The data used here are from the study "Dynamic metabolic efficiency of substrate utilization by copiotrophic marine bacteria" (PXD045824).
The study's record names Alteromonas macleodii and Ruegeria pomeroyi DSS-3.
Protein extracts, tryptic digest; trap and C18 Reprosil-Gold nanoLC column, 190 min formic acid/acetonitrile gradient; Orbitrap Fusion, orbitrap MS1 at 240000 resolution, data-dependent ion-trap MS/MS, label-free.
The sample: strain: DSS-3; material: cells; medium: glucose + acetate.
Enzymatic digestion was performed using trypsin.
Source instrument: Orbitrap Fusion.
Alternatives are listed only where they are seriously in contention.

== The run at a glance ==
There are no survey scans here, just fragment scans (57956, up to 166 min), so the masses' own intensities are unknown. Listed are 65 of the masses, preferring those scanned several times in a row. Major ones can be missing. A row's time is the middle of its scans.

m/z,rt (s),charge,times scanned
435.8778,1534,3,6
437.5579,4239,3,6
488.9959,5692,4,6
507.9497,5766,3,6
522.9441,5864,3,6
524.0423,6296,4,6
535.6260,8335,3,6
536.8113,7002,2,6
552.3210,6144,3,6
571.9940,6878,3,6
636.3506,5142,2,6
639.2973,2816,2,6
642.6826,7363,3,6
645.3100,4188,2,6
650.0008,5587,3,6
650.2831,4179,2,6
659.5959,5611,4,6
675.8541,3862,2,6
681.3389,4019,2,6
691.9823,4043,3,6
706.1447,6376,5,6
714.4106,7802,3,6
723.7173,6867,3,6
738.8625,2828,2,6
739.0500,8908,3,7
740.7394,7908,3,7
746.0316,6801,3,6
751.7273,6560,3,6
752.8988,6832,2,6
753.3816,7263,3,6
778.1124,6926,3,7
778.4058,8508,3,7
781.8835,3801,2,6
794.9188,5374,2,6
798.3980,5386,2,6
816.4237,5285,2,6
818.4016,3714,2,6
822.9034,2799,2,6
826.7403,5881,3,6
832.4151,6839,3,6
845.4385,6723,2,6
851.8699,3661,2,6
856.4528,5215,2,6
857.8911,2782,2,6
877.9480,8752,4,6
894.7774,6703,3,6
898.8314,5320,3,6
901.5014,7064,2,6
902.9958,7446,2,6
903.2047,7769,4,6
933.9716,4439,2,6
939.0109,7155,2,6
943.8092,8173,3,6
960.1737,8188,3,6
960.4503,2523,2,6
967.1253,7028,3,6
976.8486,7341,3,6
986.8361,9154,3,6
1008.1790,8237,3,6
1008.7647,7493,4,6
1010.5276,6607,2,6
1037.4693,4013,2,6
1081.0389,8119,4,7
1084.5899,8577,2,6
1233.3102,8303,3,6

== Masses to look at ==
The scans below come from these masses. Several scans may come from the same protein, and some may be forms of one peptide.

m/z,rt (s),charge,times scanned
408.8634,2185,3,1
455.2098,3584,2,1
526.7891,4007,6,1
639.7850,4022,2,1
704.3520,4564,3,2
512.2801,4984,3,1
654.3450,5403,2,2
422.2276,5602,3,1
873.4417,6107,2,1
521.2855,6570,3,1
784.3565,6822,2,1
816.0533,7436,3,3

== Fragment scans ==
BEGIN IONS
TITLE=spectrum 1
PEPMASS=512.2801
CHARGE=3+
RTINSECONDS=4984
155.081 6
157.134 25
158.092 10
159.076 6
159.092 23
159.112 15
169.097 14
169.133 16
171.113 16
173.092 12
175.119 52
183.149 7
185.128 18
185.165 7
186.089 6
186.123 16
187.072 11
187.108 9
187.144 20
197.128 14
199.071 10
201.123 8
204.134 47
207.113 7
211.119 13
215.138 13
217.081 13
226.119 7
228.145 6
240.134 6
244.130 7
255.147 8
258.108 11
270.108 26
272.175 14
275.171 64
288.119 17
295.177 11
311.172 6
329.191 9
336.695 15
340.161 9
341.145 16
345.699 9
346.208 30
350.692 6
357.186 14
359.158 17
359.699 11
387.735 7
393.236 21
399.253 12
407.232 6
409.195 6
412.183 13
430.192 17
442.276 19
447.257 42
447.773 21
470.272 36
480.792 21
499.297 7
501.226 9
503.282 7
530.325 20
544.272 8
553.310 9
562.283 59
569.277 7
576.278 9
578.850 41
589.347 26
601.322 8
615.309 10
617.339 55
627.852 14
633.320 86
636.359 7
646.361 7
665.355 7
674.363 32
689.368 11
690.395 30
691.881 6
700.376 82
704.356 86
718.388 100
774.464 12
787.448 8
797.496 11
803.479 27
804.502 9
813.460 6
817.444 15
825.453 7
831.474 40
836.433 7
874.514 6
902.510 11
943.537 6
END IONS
Annotation: {"204.134": "y_2", "275.171": "y_3", "346.208": "y_4", "447.257": "y_5", "562.283": "y_6", "633.320": "y_7", "704.356": "y_8", "817.444": "y_9", "228.145": "b_2", "357.186": "b_3", "470.272": "b_4", "617.339": "b_5", "718.388": "b_6", "359.699": "b_6^2", "831.474": "b_7", "902.510": "b_8", "186.123": "y_2-H2O", "187.108": "y_2-NH3", "544.272": "y_6-H2O", "615.309": "y_7-H2O", "211.119": "b_2-NH3", "340.161": "b_3-NH3", "700.376": "b_6-H2O", "350.692": "b_6-H2O^2", "813.460": "b_7-H2O", "407.232": "b_7-H2O^2", "329.191": "a_3", "442.276": "a_4", "589.347": "a_5", "690.395": "a_6", "803.479": "a_7", "874.514": "a_8", "155.081": "internal TA-H2O", "157.134": "internal LA-CO", "159.076": "internal AD-CO", "173.092": "internal TA", "185.128": "internal LA", "187.072": "internal AD", "187.144": "internal TL-CO", "197.128": "internal TL-H2O", "199.071": "internal DT-H2O", "215.138": "internal TL", "217.081": "internal DT", "226.119": "internal TAA-H2O", "244.130": "internal TAA", "258.108": "internal AAD", "270.108": "internal ADT-H2O", "288.119": "internal ADT", "359.158": "internal AADT"}
Best hit: ARELFTLAADTAAGK, 0.99
Protein: Microcystinase C (SPO1209, Q5LU49)

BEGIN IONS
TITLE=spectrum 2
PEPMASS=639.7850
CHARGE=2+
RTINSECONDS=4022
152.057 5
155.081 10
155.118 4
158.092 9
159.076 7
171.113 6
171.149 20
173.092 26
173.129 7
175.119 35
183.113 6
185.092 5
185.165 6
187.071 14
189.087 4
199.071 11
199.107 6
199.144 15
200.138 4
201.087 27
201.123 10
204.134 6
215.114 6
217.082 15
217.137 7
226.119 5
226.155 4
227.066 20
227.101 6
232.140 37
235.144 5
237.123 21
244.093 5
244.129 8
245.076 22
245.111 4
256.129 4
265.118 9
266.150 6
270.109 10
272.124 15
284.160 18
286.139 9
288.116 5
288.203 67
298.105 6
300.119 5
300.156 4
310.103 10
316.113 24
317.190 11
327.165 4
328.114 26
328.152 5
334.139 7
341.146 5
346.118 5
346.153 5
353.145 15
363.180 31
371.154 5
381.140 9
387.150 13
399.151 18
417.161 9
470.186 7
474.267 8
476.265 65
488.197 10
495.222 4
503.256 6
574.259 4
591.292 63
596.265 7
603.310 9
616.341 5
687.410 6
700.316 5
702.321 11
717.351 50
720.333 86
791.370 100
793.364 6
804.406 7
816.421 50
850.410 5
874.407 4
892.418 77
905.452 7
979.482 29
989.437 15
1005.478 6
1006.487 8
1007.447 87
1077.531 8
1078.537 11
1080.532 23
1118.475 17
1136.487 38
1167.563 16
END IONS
Annotation: {"175.119": "y_1", "232.140": "y_2", "363.180": "y_3", "476.265": "y_4", "591.292": "y_5", "720.333": "y_6", "791.370": "y_7", "892.418": "y_8", "1007.447": "y_9", "1136.487": "y_10", "272.124": "b_3", "387.150": "b_4", "488.197": "b_5", "158.092": "y_1-NH3", "215.114": "y_2-NH3", "346.153": "y_3-NH3", "574.259": "y_5-NH3", "702.321": "y_6-H2O", "874.407": "y_8-H2O", "989.437": "y_9-H2O", "495.222": "y_9-H2O^2", "1118.475": "y_10-H2O", "470.186": "b_5-H2O", "244.129": "a_3", "155.081": "internal TA-H2O", "173.092": "internal TA", "189.087": "internal DT-CO", "199.071": "internal DT-H2O", "201.087": "internal AE", "217.082": "internal DT", "227.066": "internal ED-H2O", "245.076": "internal ED", "270.109": "internal DTA-H2O", "288.116": "internal DTA", "298.105": "internal AED-H2O", "316.113": "internal AED", "417.161": "internal AEDT"}
Best hit: AAEDTAEDLMGR, 0.99
Protein: Ferritin-like domain-containing protein (SPO2229, Q5LRA0)
Apparently also in the isolation window: VVATTGMIADAAR [z=2] - b_2 199.144, y_3 317.190, y_5 503.256, y_6 616.341, y_8 804.406, y_9 905.452, y_11 1077.531

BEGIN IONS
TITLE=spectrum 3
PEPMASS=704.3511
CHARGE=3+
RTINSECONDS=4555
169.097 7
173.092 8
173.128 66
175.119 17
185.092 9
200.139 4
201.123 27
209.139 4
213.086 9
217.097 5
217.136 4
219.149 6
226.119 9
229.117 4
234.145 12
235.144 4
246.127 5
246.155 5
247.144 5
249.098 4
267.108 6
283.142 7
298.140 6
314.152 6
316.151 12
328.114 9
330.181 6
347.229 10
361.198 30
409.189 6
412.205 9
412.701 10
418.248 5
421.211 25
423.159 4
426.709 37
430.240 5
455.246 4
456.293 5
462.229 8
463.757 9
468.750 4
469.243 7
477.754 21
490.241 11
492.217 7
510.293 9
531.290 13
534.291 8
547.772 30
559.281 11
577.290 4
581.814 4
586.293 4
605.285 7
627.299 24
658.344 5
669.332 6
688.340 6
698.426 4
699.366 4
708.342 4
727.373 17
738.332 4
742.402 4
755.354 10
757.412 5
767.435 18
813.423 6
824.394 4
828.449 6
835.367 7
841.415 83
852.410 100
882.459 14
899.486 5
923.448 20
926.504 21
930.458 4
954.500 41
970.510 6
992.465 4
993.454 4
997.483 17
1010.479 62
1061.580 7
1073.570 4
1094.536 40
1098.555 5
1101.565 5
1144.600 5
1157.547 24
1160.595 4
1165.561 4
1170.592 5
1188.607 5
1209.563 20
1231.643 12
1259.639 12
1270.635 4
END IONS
Annotation: {"175.119": "y_1", "361.198": "y_2", "490.241": "y_3", "627.299": "y_4", "314.152": "y_4^2", "755.354": "y_5", "852.410": "y_6", "426.709": "y_6^2", "923.448": "y_7", "462.229": "y_7^2", "1010.479": "y_8", "1157.547": "y_9", "1270.635": "y_10", "173.092": "b_2", "430.240": "b_4", "559.281": "b_5", "727.373": "b_7", "841.415": "b_8", "421.211": "b_8^2", "954.500": "b_9", "477.754": "b_9^2", "1101.565": "b_10", "1188.607": "b_11", "1259.639": "b_12", "738.332": "y_5-NH3", "992.465": "y_8-H2O", "993.454": "y_8-NH3", "824.394": "b_8-NH3", "412.205": "b_8-H2O^2", "412.701": "b_8-NH3^2", "468.750": "b_9-H2O^2", "469.243": "b_9-NH3^2", "1170.592": "b_11-H2O", "586.293": "b_11-NH3^2", "531.290": "a_5", "813.423": "a_8", "926.504": "a_9", "1073.570": "a_10", "1231.643": "a_12", "169.097": "internal PA", "226.119": "internal PQ", "249.098": "internal HE-H2O", "267.108": "internal HE", "283.142": "internal PAN", "298.140": "internal EPA", "492.217": "internal PQHE"}
Best hit: TATREPANLFSAPQHEWR, 0.99
Protein: Microcystinase C (SPO1209, Q5LU49)
Apparently also in the isolation window: SIDPDDGSLYLSK [z=2] - b_2 201.123, y_2 234.145, b_3 316.151, y_3 347.229, y_4 510.293, y_7 767.435, y_8 882.459, y_9 997.483, y_10 1094.536, y_11 1209.563

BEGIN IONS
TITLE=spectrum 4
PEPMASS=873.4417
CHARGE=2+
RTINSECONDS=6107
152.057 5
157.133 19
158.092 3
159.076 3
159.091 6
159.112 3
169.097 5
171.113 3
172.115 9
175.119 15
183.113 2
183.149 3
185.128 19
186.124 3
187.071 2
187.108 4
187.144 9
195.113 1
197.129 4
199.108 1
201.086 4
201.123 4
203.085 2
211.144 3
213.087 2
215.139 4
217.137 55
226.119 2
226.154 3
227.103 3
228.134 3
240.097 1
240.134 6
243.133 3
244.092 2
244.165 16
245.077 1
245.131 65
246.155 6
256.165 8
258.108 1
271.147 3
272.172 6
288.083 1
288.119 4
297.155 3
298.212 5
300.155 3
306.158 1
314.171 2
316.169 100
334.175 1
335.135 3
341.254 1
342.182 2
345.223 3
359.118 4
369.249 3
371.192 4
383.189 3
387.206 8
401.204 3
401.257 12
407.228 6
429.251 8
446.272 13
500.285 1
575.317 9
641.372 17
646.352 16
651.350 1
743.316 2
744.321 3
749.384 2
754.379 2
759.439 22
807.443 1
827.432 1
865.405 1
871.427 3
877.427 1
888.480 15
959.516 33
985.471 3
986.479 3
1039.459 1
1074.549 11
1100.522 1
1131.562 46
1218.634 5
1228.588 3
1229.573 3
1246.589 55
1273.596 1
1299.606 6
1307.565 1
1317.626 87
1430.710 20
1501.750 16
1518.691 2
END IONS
Annotation: {"175.119": "y_1", "246.155": "y_2", "345.223": "y_3", "446.272": "y_4", "575.317": "y_5", "646.352": "y_6", "759.439": "y_7", "888.480": "y_8", "959.516": "y_9", "1074.549": "y_10", "1131.562": "y_11", "1246.589": "y_12", "1317.626": "y_13", "1430.710": "y_14", "1501.750": "y_15", "245.131": "b_2", "316.169": "b_3", "429.251": "b_4", "500.285": "b_5", "1100.522": "b_11", "158.092": "y_1-NH3", "1228.588": "y_12-H2O", "1229.573": "y_12-NH3", "1299.606": "y_13-H2O", "217.137": "a_2", "401.257": "a_4", "157.133": "internal LA-CO", "159.076": "internal AD-CO", "171.113": "internal VA", "183.113": "internal TV-H2O", "185.128": "internal LA", "187.071": "internal AD", "201.086": "internal AE", "201.123": "internal TV", "215.139": "internal EL-CO", "243.133": "internal EL", "244.092": "internal ADG", "256.165": "internal AIA", "288.083": "internal DGD", "298.212": "internal LAI", "300.155": "internal IAD", "314.171": "internal AEL", "359.118": "internal ADGD", "369.249": "internal LAIA", "371.192": "internal AIAD", "401.204": "internal AETV"}
Best hit: MLAIADGDAELAETVAR, 0.99
Protein: Microcystinase C (SPO1209, Q5LU49)

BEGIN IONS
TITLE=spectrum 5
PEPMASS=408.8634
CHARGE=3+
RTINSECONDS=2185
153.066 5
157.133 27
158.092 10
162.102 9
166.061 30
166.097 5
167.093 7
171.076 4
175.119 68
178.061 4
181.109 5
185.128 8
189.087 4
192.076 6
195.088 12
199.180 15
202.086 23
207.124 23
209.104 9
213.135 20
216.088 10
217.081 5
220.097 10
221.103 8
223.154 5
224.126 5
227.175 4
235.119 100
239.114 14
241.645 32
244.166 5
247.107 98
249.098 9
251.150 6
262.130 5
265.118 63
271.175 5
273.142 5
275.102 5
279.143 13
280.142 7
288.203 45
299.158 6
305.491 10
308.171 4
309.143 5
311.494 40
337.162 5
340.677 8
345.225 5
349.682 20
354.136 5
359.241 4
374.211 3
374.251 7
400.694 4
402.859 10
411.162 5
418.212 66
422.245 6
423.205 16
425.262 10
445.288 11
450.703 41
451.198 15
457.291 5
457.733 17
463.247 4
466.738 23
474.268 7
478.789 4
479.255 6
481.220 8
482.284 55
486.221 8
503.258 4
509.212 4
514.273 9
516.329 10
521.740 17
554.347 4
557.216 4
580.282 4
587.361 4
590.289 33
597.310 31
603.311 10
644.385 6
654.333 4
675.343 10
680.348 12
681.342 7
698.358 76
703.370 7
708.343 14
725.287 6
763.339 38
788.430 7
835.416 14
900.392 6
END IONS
Annotation: {"175.119": "y_1", "288.203": "y_2", "425.262": "y_3", "213.135": "y_3^2", "482.284": "y_4", "241.645": "y_4^2", "597.310": "y_5", "299.158": "y_5^2", "698.358": "y_6", "349.682": "y_6^2", "835.416": "y_7", "418.212": "y_7^2", "279.143": "y_7^3", "466.738": "y_8^2", "311.494": "y_8^3", "158.092": "y_1-NH3", "271.175": "y_2-NH3", "580.282": "y_5-NH3", "680.348": "y_6-H2O", "340.677": "y_6-H2O^2", "457.733": "y_8-H2O^2", "275.102": "b_2-H2O", "509.212": "b_4-H2O", "725.287": "b_6-H2O", "265.118": "a_2", "402.859": "p-H2O^3", "167.093": "internal GH-CO", "189.087": "internal TD-CO", "195.088": "internal GH", "207.124": "internal PH-CO", "217.081": "internal TD", "221.103": "internal HT-H2O", "223.154": "internal HL-CO", "235.119": "internal PH", "239.114": "internal HT", "251.150": "internal HL", "308.171": "internal GHL", "411.162": "internal HTDG"}
Best hit: EYPHTDGHLR, 0.99
Protein: Microcystinase C (SPO1209, Q5LU49)

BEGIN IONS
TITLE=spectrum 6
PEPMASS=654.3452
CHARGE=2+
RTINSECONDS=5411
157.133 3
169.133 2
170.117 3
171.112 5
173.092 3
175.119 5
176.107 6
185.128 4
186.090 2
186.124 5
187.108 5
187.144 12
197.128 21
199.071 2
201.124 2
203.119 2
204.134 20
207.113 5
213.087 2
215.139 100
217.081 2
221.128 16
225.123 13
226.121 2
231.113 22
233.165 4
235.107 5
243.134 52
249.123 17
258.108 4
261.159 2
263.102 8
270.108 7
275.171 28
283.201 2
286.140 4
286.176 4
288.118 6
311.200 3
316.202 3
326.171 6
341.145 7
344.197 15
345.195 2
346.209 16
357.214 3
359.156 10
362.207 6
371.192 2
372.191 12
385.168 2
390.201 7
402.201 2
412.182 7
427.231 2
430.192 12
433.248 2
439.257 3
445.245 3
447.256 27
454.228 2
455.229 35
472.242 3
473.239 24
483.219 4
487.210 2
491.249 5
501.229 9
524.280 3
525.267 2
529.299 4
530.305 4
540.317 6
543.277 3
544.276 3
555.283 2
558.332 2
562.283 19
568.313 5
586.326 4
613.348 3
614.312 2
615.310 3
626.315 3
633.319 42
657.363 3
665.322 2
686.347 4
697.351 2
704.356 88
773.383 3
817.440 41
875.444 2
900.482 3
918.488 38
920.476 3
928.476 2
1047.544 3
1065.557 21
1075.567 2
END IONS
Compared with scan 1, the neutral mass is about 227.14 Da lighter. Shared peaks include that scan's y_2, y_3, y_4, y_5, y_6, y_7, y_8 and y_9. Shifted by that mass: scan 1's b_4 to 243.134 (b_2 here), b_5 to 390.201 (b_3 here), b_6 to 491.249 (b_4 here).
Annotation: {"204.134": "y_2", "275.171": "y_3", "346.209": "y_4", "447.256": "y_5", "562.283": "y_6", "633.319": "y_7", "704.356": "y_8", "817.440": "y_9", "918.488": "y_10", "1065.557": "y_11", "243.134": "b_2", "390.201": "b_3", "491.249": "b_4", "186.124": "y_2-H2O", "187.108": "y_2-NH3", "544.276": "y_6-H2O", "615.310": "y_7-H2O", "686.347": "y_8-H2O", "900.482": "y_10-H2O", "1047.544": "y_11-H2O", "524.280": "y_11-H2O^2", "225.123": "b_2-H2O", "372.191": "b_3-H2O", "473.239": "b_4-H2O", "586.326": "b_5-H2O", "657.363": "b_6-H2O", "215.139": "a_2", "362.207": "a_3", "157.133": "internal LA-CO", "173.092": "internal TA", "185.128": "internal LA", "199.071": "internal DT-H2O", "217.081": "internal DT", "221.128": "internal FT-CO", "231.113": "internal FT-H2O", "233.165": "internal LF-CO", "249.123": "internal FT", "258.108": "internal AAD", "261.159": "internal LF", "270.108": "internal ADT-H2O", "286.176": "internal TLA", "288.118": "internal ADT", "357.214": "internal TLAA", "359.156": "internal AADT", "371.192": "internal LAAD"}
Best hit: ELFTLAADTAAGK, 0.99
Protein: Microcystinase C (SPO1209, Q5LU49)

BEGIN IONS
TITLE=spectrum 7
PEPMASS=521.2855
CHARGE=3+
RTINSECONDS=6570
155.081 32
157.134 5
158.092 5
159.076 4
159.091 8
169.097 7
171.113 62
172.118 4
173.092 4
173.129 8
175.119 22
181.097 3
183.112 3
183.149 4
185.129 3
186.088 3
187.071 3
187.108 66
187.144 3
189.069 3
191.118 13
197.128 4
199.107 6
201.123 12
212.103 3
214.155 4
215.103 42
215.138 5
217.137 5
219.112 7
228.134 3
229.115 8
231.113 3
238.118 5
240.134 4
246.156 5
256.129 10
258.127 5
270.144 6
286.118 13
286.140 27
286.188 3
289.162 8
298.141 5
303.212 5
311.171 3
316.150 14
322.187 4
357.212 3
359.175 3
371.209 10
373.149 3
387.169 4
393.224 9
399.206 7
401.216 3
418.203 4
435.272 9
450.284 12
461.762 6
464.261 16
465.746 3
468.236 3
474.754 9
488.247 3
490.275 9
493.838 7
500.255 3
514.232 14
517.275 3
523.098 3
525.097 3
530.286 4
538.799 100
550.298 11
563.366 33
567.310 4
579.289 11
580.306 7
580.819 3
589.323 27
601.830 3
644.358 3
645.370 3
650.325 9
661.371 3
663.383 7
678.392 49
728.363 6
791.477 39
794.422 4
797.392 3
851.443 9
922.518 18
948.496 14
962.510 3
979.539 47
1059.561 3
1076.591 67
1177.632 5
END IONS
Annotation: {"303.212": "y_2", "450.284": "y_3", "563.366": "y_4", "678.392": "y_5", "791.477": "y_6", "922.518": "y_7", "461.762": "y_7^2", "979.539": "y_8", "490.275": "y_8^2", "1076.591": "y_9", "538.799": "y_9^2", "1177.632": "y_10", "589.323": "y_10^2", "171.113": "b_2", "286.140": "b_3", "286.188": "y_2-NH3", "661.371": "y_5-NH3", "962.510": "y_8-NH3", "1059.561": "y_9-NH3", "530.286": "y_9-NH3^2", "155.081": "internal PG", "173.129": "internal VT-CO", "181.097": "internal TP-H2O", "183.112": "internal VT-H2O", "187.108": "internal DV-CO", "189.069": "internal GM", "199.107": "internal TP", "201.123": "internal VT", "215.103": "internal DV", "238.118": "internal TPG-H2O", "256.129": "internal TPG", "298.141": "internal DVT-H2O", "316.150": "internal DVT", "387.169": "internal TPGM", "399.206": "internal PGMI", "514.232": "internal PGMID", "172.118": "b_2+i"}
Best hit: GLDVTPGMIDIFRK, 0.99
Protein: Ferritin-like domain-containing protein (SPO2229, Q5LRA0)

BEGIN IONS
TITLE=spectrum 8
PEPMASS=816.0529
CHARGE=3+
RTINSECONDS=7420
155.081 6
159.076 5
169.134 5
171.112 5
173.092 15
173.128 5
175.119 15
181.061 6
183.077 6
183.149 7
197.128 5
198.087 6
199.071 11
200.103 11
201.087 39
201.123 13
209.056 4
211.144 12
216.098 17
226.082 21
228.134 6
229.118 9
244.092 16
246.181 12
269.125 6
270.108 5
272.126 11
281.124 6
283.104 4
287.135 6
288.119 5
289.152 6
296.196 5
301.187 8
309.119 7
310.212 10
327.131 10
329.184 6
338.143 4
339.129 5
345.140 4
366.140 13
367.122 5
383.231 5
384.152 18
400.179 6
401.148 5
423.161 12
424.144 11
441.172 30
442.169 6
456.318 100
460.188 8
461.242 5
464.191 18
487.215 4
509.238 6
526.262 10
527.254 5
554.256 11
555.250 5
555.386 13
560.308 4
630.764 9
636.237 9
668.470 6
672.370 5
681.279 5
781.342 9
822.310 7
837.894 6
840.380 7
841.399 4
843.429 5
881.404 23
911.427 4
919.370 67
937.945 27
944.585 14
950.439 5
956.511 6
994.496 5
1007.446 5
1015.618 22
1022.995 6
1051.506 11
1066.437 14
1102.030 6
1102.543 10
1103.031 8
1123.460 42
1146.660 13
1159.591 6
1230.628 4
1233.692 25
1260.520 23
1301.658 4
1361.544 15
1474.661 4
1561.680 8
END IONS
Annotation: {"175.119": "y_1", "464.191": "y_3", "636.237": "y_5", "822.310": "y_6", "919.370": "y_7", "460.188": "y_7^2", "1066.437": "y_8", "1123.460": "y_9", "1260.520": "y_10", "630.764": "y_10^2", "1474.661": "y_12", "1561.680": "y_13", "781.342": "y_13^2", "837.894": "y_14^2", "881.404": "y_15^2", "937.945": "y_16^2", "994.496": "y_17^2", "1022.995": "y_18^2", "1051.506": "y_19^2", "1102.030": "y_20^2", "244.092": "b_2", "345.140": "b_3", "287.135": "y_2-NH3", "226.082": "b_2-H2O", "327.131": "b_3-H2O", "384.152": "b_4-H2O", "441.172": "b_5-H2O", "554.256": "b_6-H2O", "216.098": "a_2", "159.076": "internal TG", "171.112": "internal GI", "173.128": "internal LS-CO", "201.123": "internal LS", "228.134": "internal GGI", "329.184": "internal TGGI"}
Best hit: ENTGGILSLSLTHGFPWGDC(cam)ER, 0.99
Protein: Microcystinase C (SPO1209, Q5LU49)

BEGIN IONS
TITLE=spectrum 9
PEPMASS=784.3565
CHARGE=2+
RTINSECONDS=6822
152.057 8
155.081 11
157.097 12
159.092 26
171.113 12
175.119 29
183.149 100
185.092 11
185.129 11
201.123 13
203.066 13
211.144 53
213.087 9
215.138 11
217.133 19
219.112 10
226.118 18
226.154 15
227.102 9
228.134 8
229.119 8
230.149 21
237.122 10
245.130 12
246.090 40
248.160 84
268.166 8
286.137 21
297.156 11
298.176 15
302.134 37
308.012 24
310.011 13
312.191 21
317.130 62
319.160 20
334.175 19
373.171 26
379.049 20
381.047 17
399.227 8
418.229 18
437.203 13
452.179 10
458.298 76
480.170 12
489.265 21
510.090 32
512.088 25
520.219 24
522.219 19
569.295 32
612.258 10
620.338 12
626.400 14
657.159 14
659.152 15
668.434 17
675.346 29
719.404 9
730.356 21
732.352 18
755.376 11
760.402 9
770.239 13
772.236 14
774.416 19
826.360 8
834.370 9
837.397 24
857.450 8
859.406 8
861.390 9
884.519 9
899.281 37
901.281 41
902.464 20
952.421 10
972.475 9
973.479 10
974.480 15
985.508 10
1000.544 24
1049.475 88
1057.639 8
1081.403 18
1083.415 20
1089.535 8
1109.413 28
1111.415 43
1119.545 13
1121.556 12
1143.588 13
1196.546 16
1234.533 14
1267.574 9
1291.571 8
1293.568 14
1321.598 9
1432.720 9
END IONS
Annotation: {"237.122": "y_2", "334.175": "y_3", "902.464": "y_8", "203.066": "b_2", "480.170": "b_4", "1234.533": "b_10", "219.112": "y_2-H2O", "437.203": "b_7-H2O^2", "452.179": "a_4", "159.092": "W immonium"}
Best hit: DSNYWPKVEDPFA, 0.90
Protein: Microcystinase C (SPO1209, Q5LU49)

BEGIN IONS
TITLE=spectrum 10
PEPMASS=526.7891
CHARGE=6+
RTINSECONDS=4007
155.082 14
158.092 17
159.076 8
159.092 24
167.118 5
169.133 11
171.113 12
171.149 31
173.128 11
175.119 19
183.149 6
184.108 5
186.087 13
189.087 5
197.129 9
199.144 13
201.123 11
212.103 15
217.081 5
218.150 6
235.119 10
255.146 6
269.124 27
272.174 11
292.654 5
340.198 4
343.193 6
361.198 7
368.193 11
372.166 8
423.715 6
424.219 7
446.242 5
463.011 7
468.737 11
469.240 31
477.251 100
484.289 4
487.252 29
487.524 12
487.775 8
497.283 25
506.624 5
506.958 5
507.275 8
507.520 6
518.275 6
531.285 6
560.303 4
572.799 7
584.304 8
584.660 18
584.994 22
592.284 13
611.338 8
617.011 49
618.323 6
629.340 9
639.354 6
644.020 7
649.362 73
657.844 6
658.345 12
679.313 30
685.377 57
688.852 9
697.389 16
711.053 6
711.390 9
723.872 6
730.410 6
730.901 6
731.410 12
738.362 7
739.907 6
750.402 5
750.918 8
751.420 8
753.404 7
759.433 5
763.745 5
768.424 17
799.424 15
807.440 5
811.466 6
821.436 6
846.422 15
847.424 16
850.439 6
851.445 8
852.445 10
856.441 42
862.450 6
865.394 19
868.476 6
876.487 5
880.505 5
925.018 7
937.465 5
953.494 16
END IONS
Annotation: {"175.119": "y_1", "272.174": "y_2", "811.466": "y_7", "484.289": "y_8^2", "759.433": "y_13^2", "506.624": "y_13^3", "876.487": "y_15^2", "584.660": "y_15^3", "925.018": "y_16^2", "617.011": "y_16^3", "649.362": "y_17^3", "711.053": "y_19^3", "763.745": "y_21^3", "487.252": "b_5", "584.304": "b_6", "292.654": "b_6^2", "697.389": "b_7", "768.424": "b_8", "158.092": "y_1-NH3", "255.146": "y_2-NH3", "750.918": "y_13-NH3^2", "368.193": "b_4-H2O", "469.240": "b_5-H2O", "506.958": "y_13^3+i", "584.994": "y_15^3+i", "711.390": "y_19^3+i", "751.420": "y_13-NH3^2+i"}
Best hit: KGEATPIAVGTANPPPHPARPERPELLSPR, 0.99
Protein: Ferritin-like domain-containing protein (SPO2229, Q5LRA0)

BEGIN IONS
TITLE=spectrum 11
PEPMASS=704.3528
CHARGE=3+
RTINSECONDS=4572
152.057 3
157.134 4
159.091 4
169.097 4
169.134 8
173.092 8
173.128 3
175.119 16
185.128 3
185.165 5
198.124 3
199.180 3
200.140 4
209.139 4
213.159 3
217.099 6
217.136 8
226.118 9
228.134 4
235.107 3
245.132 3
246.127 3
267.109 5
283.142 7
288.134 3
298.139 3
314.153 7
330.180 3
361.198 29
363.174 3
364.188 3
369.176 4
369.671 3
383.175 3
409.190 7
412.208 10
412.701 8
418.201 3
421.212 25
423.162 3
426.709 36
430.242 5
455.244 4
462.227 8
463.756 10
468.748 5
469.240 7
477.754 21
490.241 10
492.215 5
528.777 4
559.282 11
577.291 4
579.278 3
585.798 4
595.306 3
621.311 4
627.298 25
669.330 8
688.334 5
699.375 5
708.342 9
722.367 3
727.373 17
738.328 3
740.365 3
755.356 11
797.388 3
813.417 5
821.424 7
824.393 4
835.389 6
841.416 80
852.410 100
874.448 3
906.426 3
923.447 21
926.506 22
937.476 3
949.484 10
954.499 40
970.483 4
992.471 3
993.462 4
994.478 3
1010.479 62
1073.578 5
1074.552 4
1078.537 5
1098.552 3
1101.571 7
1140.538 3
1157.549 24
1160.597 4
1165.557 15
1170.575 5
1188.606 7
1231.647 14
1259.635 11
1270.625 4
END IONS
Same precursor as scan 3 and at about the same time. Shared peaks include that scan's y_5, y_6, y_6^2, y_7, y_7^2, y_8, y_9 and y_10.
Annotation: {"175.119": "y_1", "361.198": "y_2", "490.241": "y_3", "627.298": "y_4", "314.153": "y_4^2", "755.356": "y_5", "852.410": "y_6", "426.709": "y_6^2", "923.447": "y_7", "462.227": "y_7^2", "1010.479": "y_8", "1157.549": "y_9", "579.278": "y_9^2", "1270.625": "y_10", "173.092": "b_2", "430.242": "b_4", "559.282": "b_5", "727.373": "b_7", "364.188": "b_7^2", "841.416": "b_8", "421.212": "b_8^2", "954.499": "b_9", "477.754": "b_9^2", "1101.571": "b_10", "1188.606": "b_11", "1259.635": "b_12", "738.328": "y_5-NH3", "369.176": "y_5-H2O^2", "369.671": "y_5-NH3^2", "835.389": "y_6-NH3", "906.426": "y_7-NH3", "992.471": "y_8-H2O", "993.462": "y_8-NH3", "824.393": "b_8-NH3", "412.208": "b_8-H2O^2", "412.701": "b_8-NH3^2", "937.476": "b_9-NH3", "468.748": "b_9-H2O^2", "469.240": "b_9-NH3^2", "585.798": "b_11-H2O^2", "621.311": "b_12-H2O^2", "699.375": "a_7", "813.417": "a_8", "926.506": "a_9", "1073.578": "a_10", "1231.647": "a_12", "169.097": "internal PA", "198.124": "internal PQ-CO", "200.140": "internal NL-CO", "217.099": "internal FS-H2O", "226.118": "internal PQ", "228.134": "internal NL", "235.107": "internal FS", "267.109": "internal HE", "283.142": "internal PAN", "298.139": "internal EPA", "159.091": "W immonium"}
Best hit: TATREPANLFSAPQHEWR, 0.99
Protein: Microcystinase C (SPO1209, Q5LU49)

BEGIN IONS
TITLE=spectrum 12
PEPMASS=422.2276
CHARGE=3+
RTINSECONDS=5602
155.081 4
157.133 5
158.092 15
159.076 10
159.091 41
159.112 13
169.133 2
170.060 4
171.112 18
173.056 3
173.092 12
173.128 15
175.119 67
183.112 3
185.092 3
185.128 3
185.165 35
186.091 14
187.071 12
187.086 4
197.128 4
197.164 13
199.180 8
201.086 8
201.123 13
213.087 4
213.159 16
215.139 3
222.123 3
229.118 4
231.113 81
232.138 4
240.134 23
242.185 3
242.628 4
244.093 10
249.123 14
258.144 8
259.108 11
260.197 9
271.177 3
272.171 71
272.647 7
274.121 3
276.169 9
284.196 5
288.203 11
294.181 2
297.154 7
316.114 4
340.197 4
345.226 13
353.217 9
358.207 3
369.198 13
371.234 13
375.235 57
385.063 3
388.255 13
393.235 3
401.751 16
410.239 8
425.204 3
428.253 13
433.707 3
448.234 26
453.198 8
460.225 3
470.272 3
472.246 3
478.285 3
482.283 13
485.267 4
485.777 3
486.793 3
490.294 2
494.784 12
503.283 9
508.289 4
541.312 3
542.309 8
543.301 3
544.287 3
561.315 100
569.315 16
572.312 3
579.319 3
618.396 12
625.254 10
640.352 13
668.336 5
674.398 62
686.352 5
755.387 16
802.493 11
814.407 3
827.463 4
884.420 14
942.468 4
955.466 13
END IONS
Annotation: {"175.119": "y_1", "288.203": "y_2", "375.235": "y_3", "561.315": "y_4", "674.398": "y_5", "802.493": "y_6", "401.751": "y_6^2", "494.784": "y_8^2", "158.092": "y_1-NH3", "271.177": "y_2-NH3", "358.207": "y_3-NH3", "543.301": "y_4-H2O", "544.287": "y_4-NH3", "272.647": "y_4-NH3^2", "393.235": "y_6-NH3^2", "485.777": "y_8-H2O^2", "259.108": "b_2-H2O", "686.352": "b_6-H2O", "249.123": "a_2", "428.253": "internal GEKL", "159.091": "W immonium"}
Best hit: EFGEKLWSLR, 0.99
Protein: Microcystinase C (SPO1209, Q5LU49)

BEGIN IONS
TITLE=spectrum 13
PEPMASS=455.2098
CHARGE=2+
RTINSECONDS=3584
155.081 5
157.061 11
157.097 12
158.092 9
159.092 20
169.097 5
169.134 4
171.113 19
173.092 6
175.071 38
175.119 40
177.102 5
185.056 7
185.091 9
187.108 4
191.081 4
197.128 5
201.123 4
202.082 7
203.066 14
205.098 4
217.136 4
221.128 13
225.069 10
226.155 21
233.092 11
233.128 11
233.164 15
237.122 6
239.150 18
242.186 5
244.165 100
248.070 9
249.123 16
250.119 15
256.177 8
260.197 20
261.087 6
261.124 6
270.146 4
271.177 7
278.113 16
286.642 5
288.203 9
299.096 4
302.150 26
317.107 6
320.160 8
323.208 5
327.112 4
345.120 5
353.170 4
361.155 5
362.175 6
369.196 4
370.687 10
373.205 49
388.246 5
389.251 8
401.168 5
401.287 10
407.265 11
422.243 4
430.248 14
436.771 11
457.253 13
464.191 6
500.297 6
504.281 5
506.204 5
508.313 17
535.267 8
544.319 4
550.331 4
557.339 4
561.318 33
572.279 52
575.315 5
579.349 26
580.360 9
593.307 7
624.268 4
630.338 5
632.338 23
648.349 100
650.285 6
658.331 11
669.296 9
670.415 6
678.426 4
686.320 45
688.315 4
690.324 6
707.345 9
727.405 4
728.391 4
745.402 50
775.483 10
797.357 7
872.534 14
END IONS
Annotation: {"244.165": "y_2", "430.248": "y_3", "593.307": "y_4", "707.345": "y_5", "203.066": "b_2", "317.107": "b_3", "226.155": "y_2-H2O", "690.324": "y_5-NH3", "185.056": "b_2-H2O", "299.096": "b_3-H2O", "175.071": "a_2", "159.092": "W immonium"}
Best hit: DSNYWPK, 0.98
Protein: Microcystinase C (SPO1209, Q5LU49)
Apparently also in the isolation window: YPSC(cam)ILR [z=2] - y_1 175.119, b_2 261.124, y_2 288.203, y_3 401.287, y_4 561.318, y_5 648.349, y_6 745.402

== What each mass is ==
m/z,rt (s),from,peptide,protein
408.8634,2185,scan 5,EYPHTDGHLR,Microcystinase C (Q5LU49)
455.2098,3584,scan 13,DSNYWPK,Microcystinase C (Q5LU49)
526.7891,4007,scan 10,KGEATPIAVGTANPPPHPARPERPELLSPR,Ferritin-like domain-containing protein (Q5LRA0)
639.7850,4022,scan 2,AAEDTAEDLMGR,Ferritin-like domain-containing protein (Q5LRA0)
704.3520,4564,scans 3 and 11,TATREPANLFSAPQHEWR,Microcystinase C (Q5LU49)
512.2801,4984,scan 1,ARELFTLAADTAAGK,Microcystinase C (Q5LU49)
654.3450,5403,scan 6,ELFTLAADTAAGK,Microcystinase C (Q5LU49)
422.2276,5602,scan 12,EFGEKLWSLR,Microcystinase C (Q5LU49)
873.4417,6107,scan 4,MLAIADGDAELAETVAR,Microcystinase C (Q5LU49)
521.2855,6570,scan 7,GLDVTPGMIDIFRK,Ferritin-like domain-containing protein (Q5LRA0)
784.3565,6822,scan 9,DSNYWPKVEDPFA,Microcystinase C (Q5LU49)
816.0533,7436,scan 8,ENTGGILSLSLTHGFPWGDC(cam)ER,Microcystinase C (Q5LU49)

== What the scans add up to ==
- Scans 1, 3, 4, 5, 6, 8, 9, 11, 12 and 13: 9 peptides of Microcystinase C (SPO1209, Q5LU49). These scans cover residues 33-50, 158-182, 216-237, 242-268 and 470-482 of its 482 residues.
- Scans 2, 7 and 10: 3 peptides of Ferritin-like domain-containing protein (SPO2229, Q5LRA0). These scans cover residues 37-66, 154-165 and 177-190 of its 278 residues.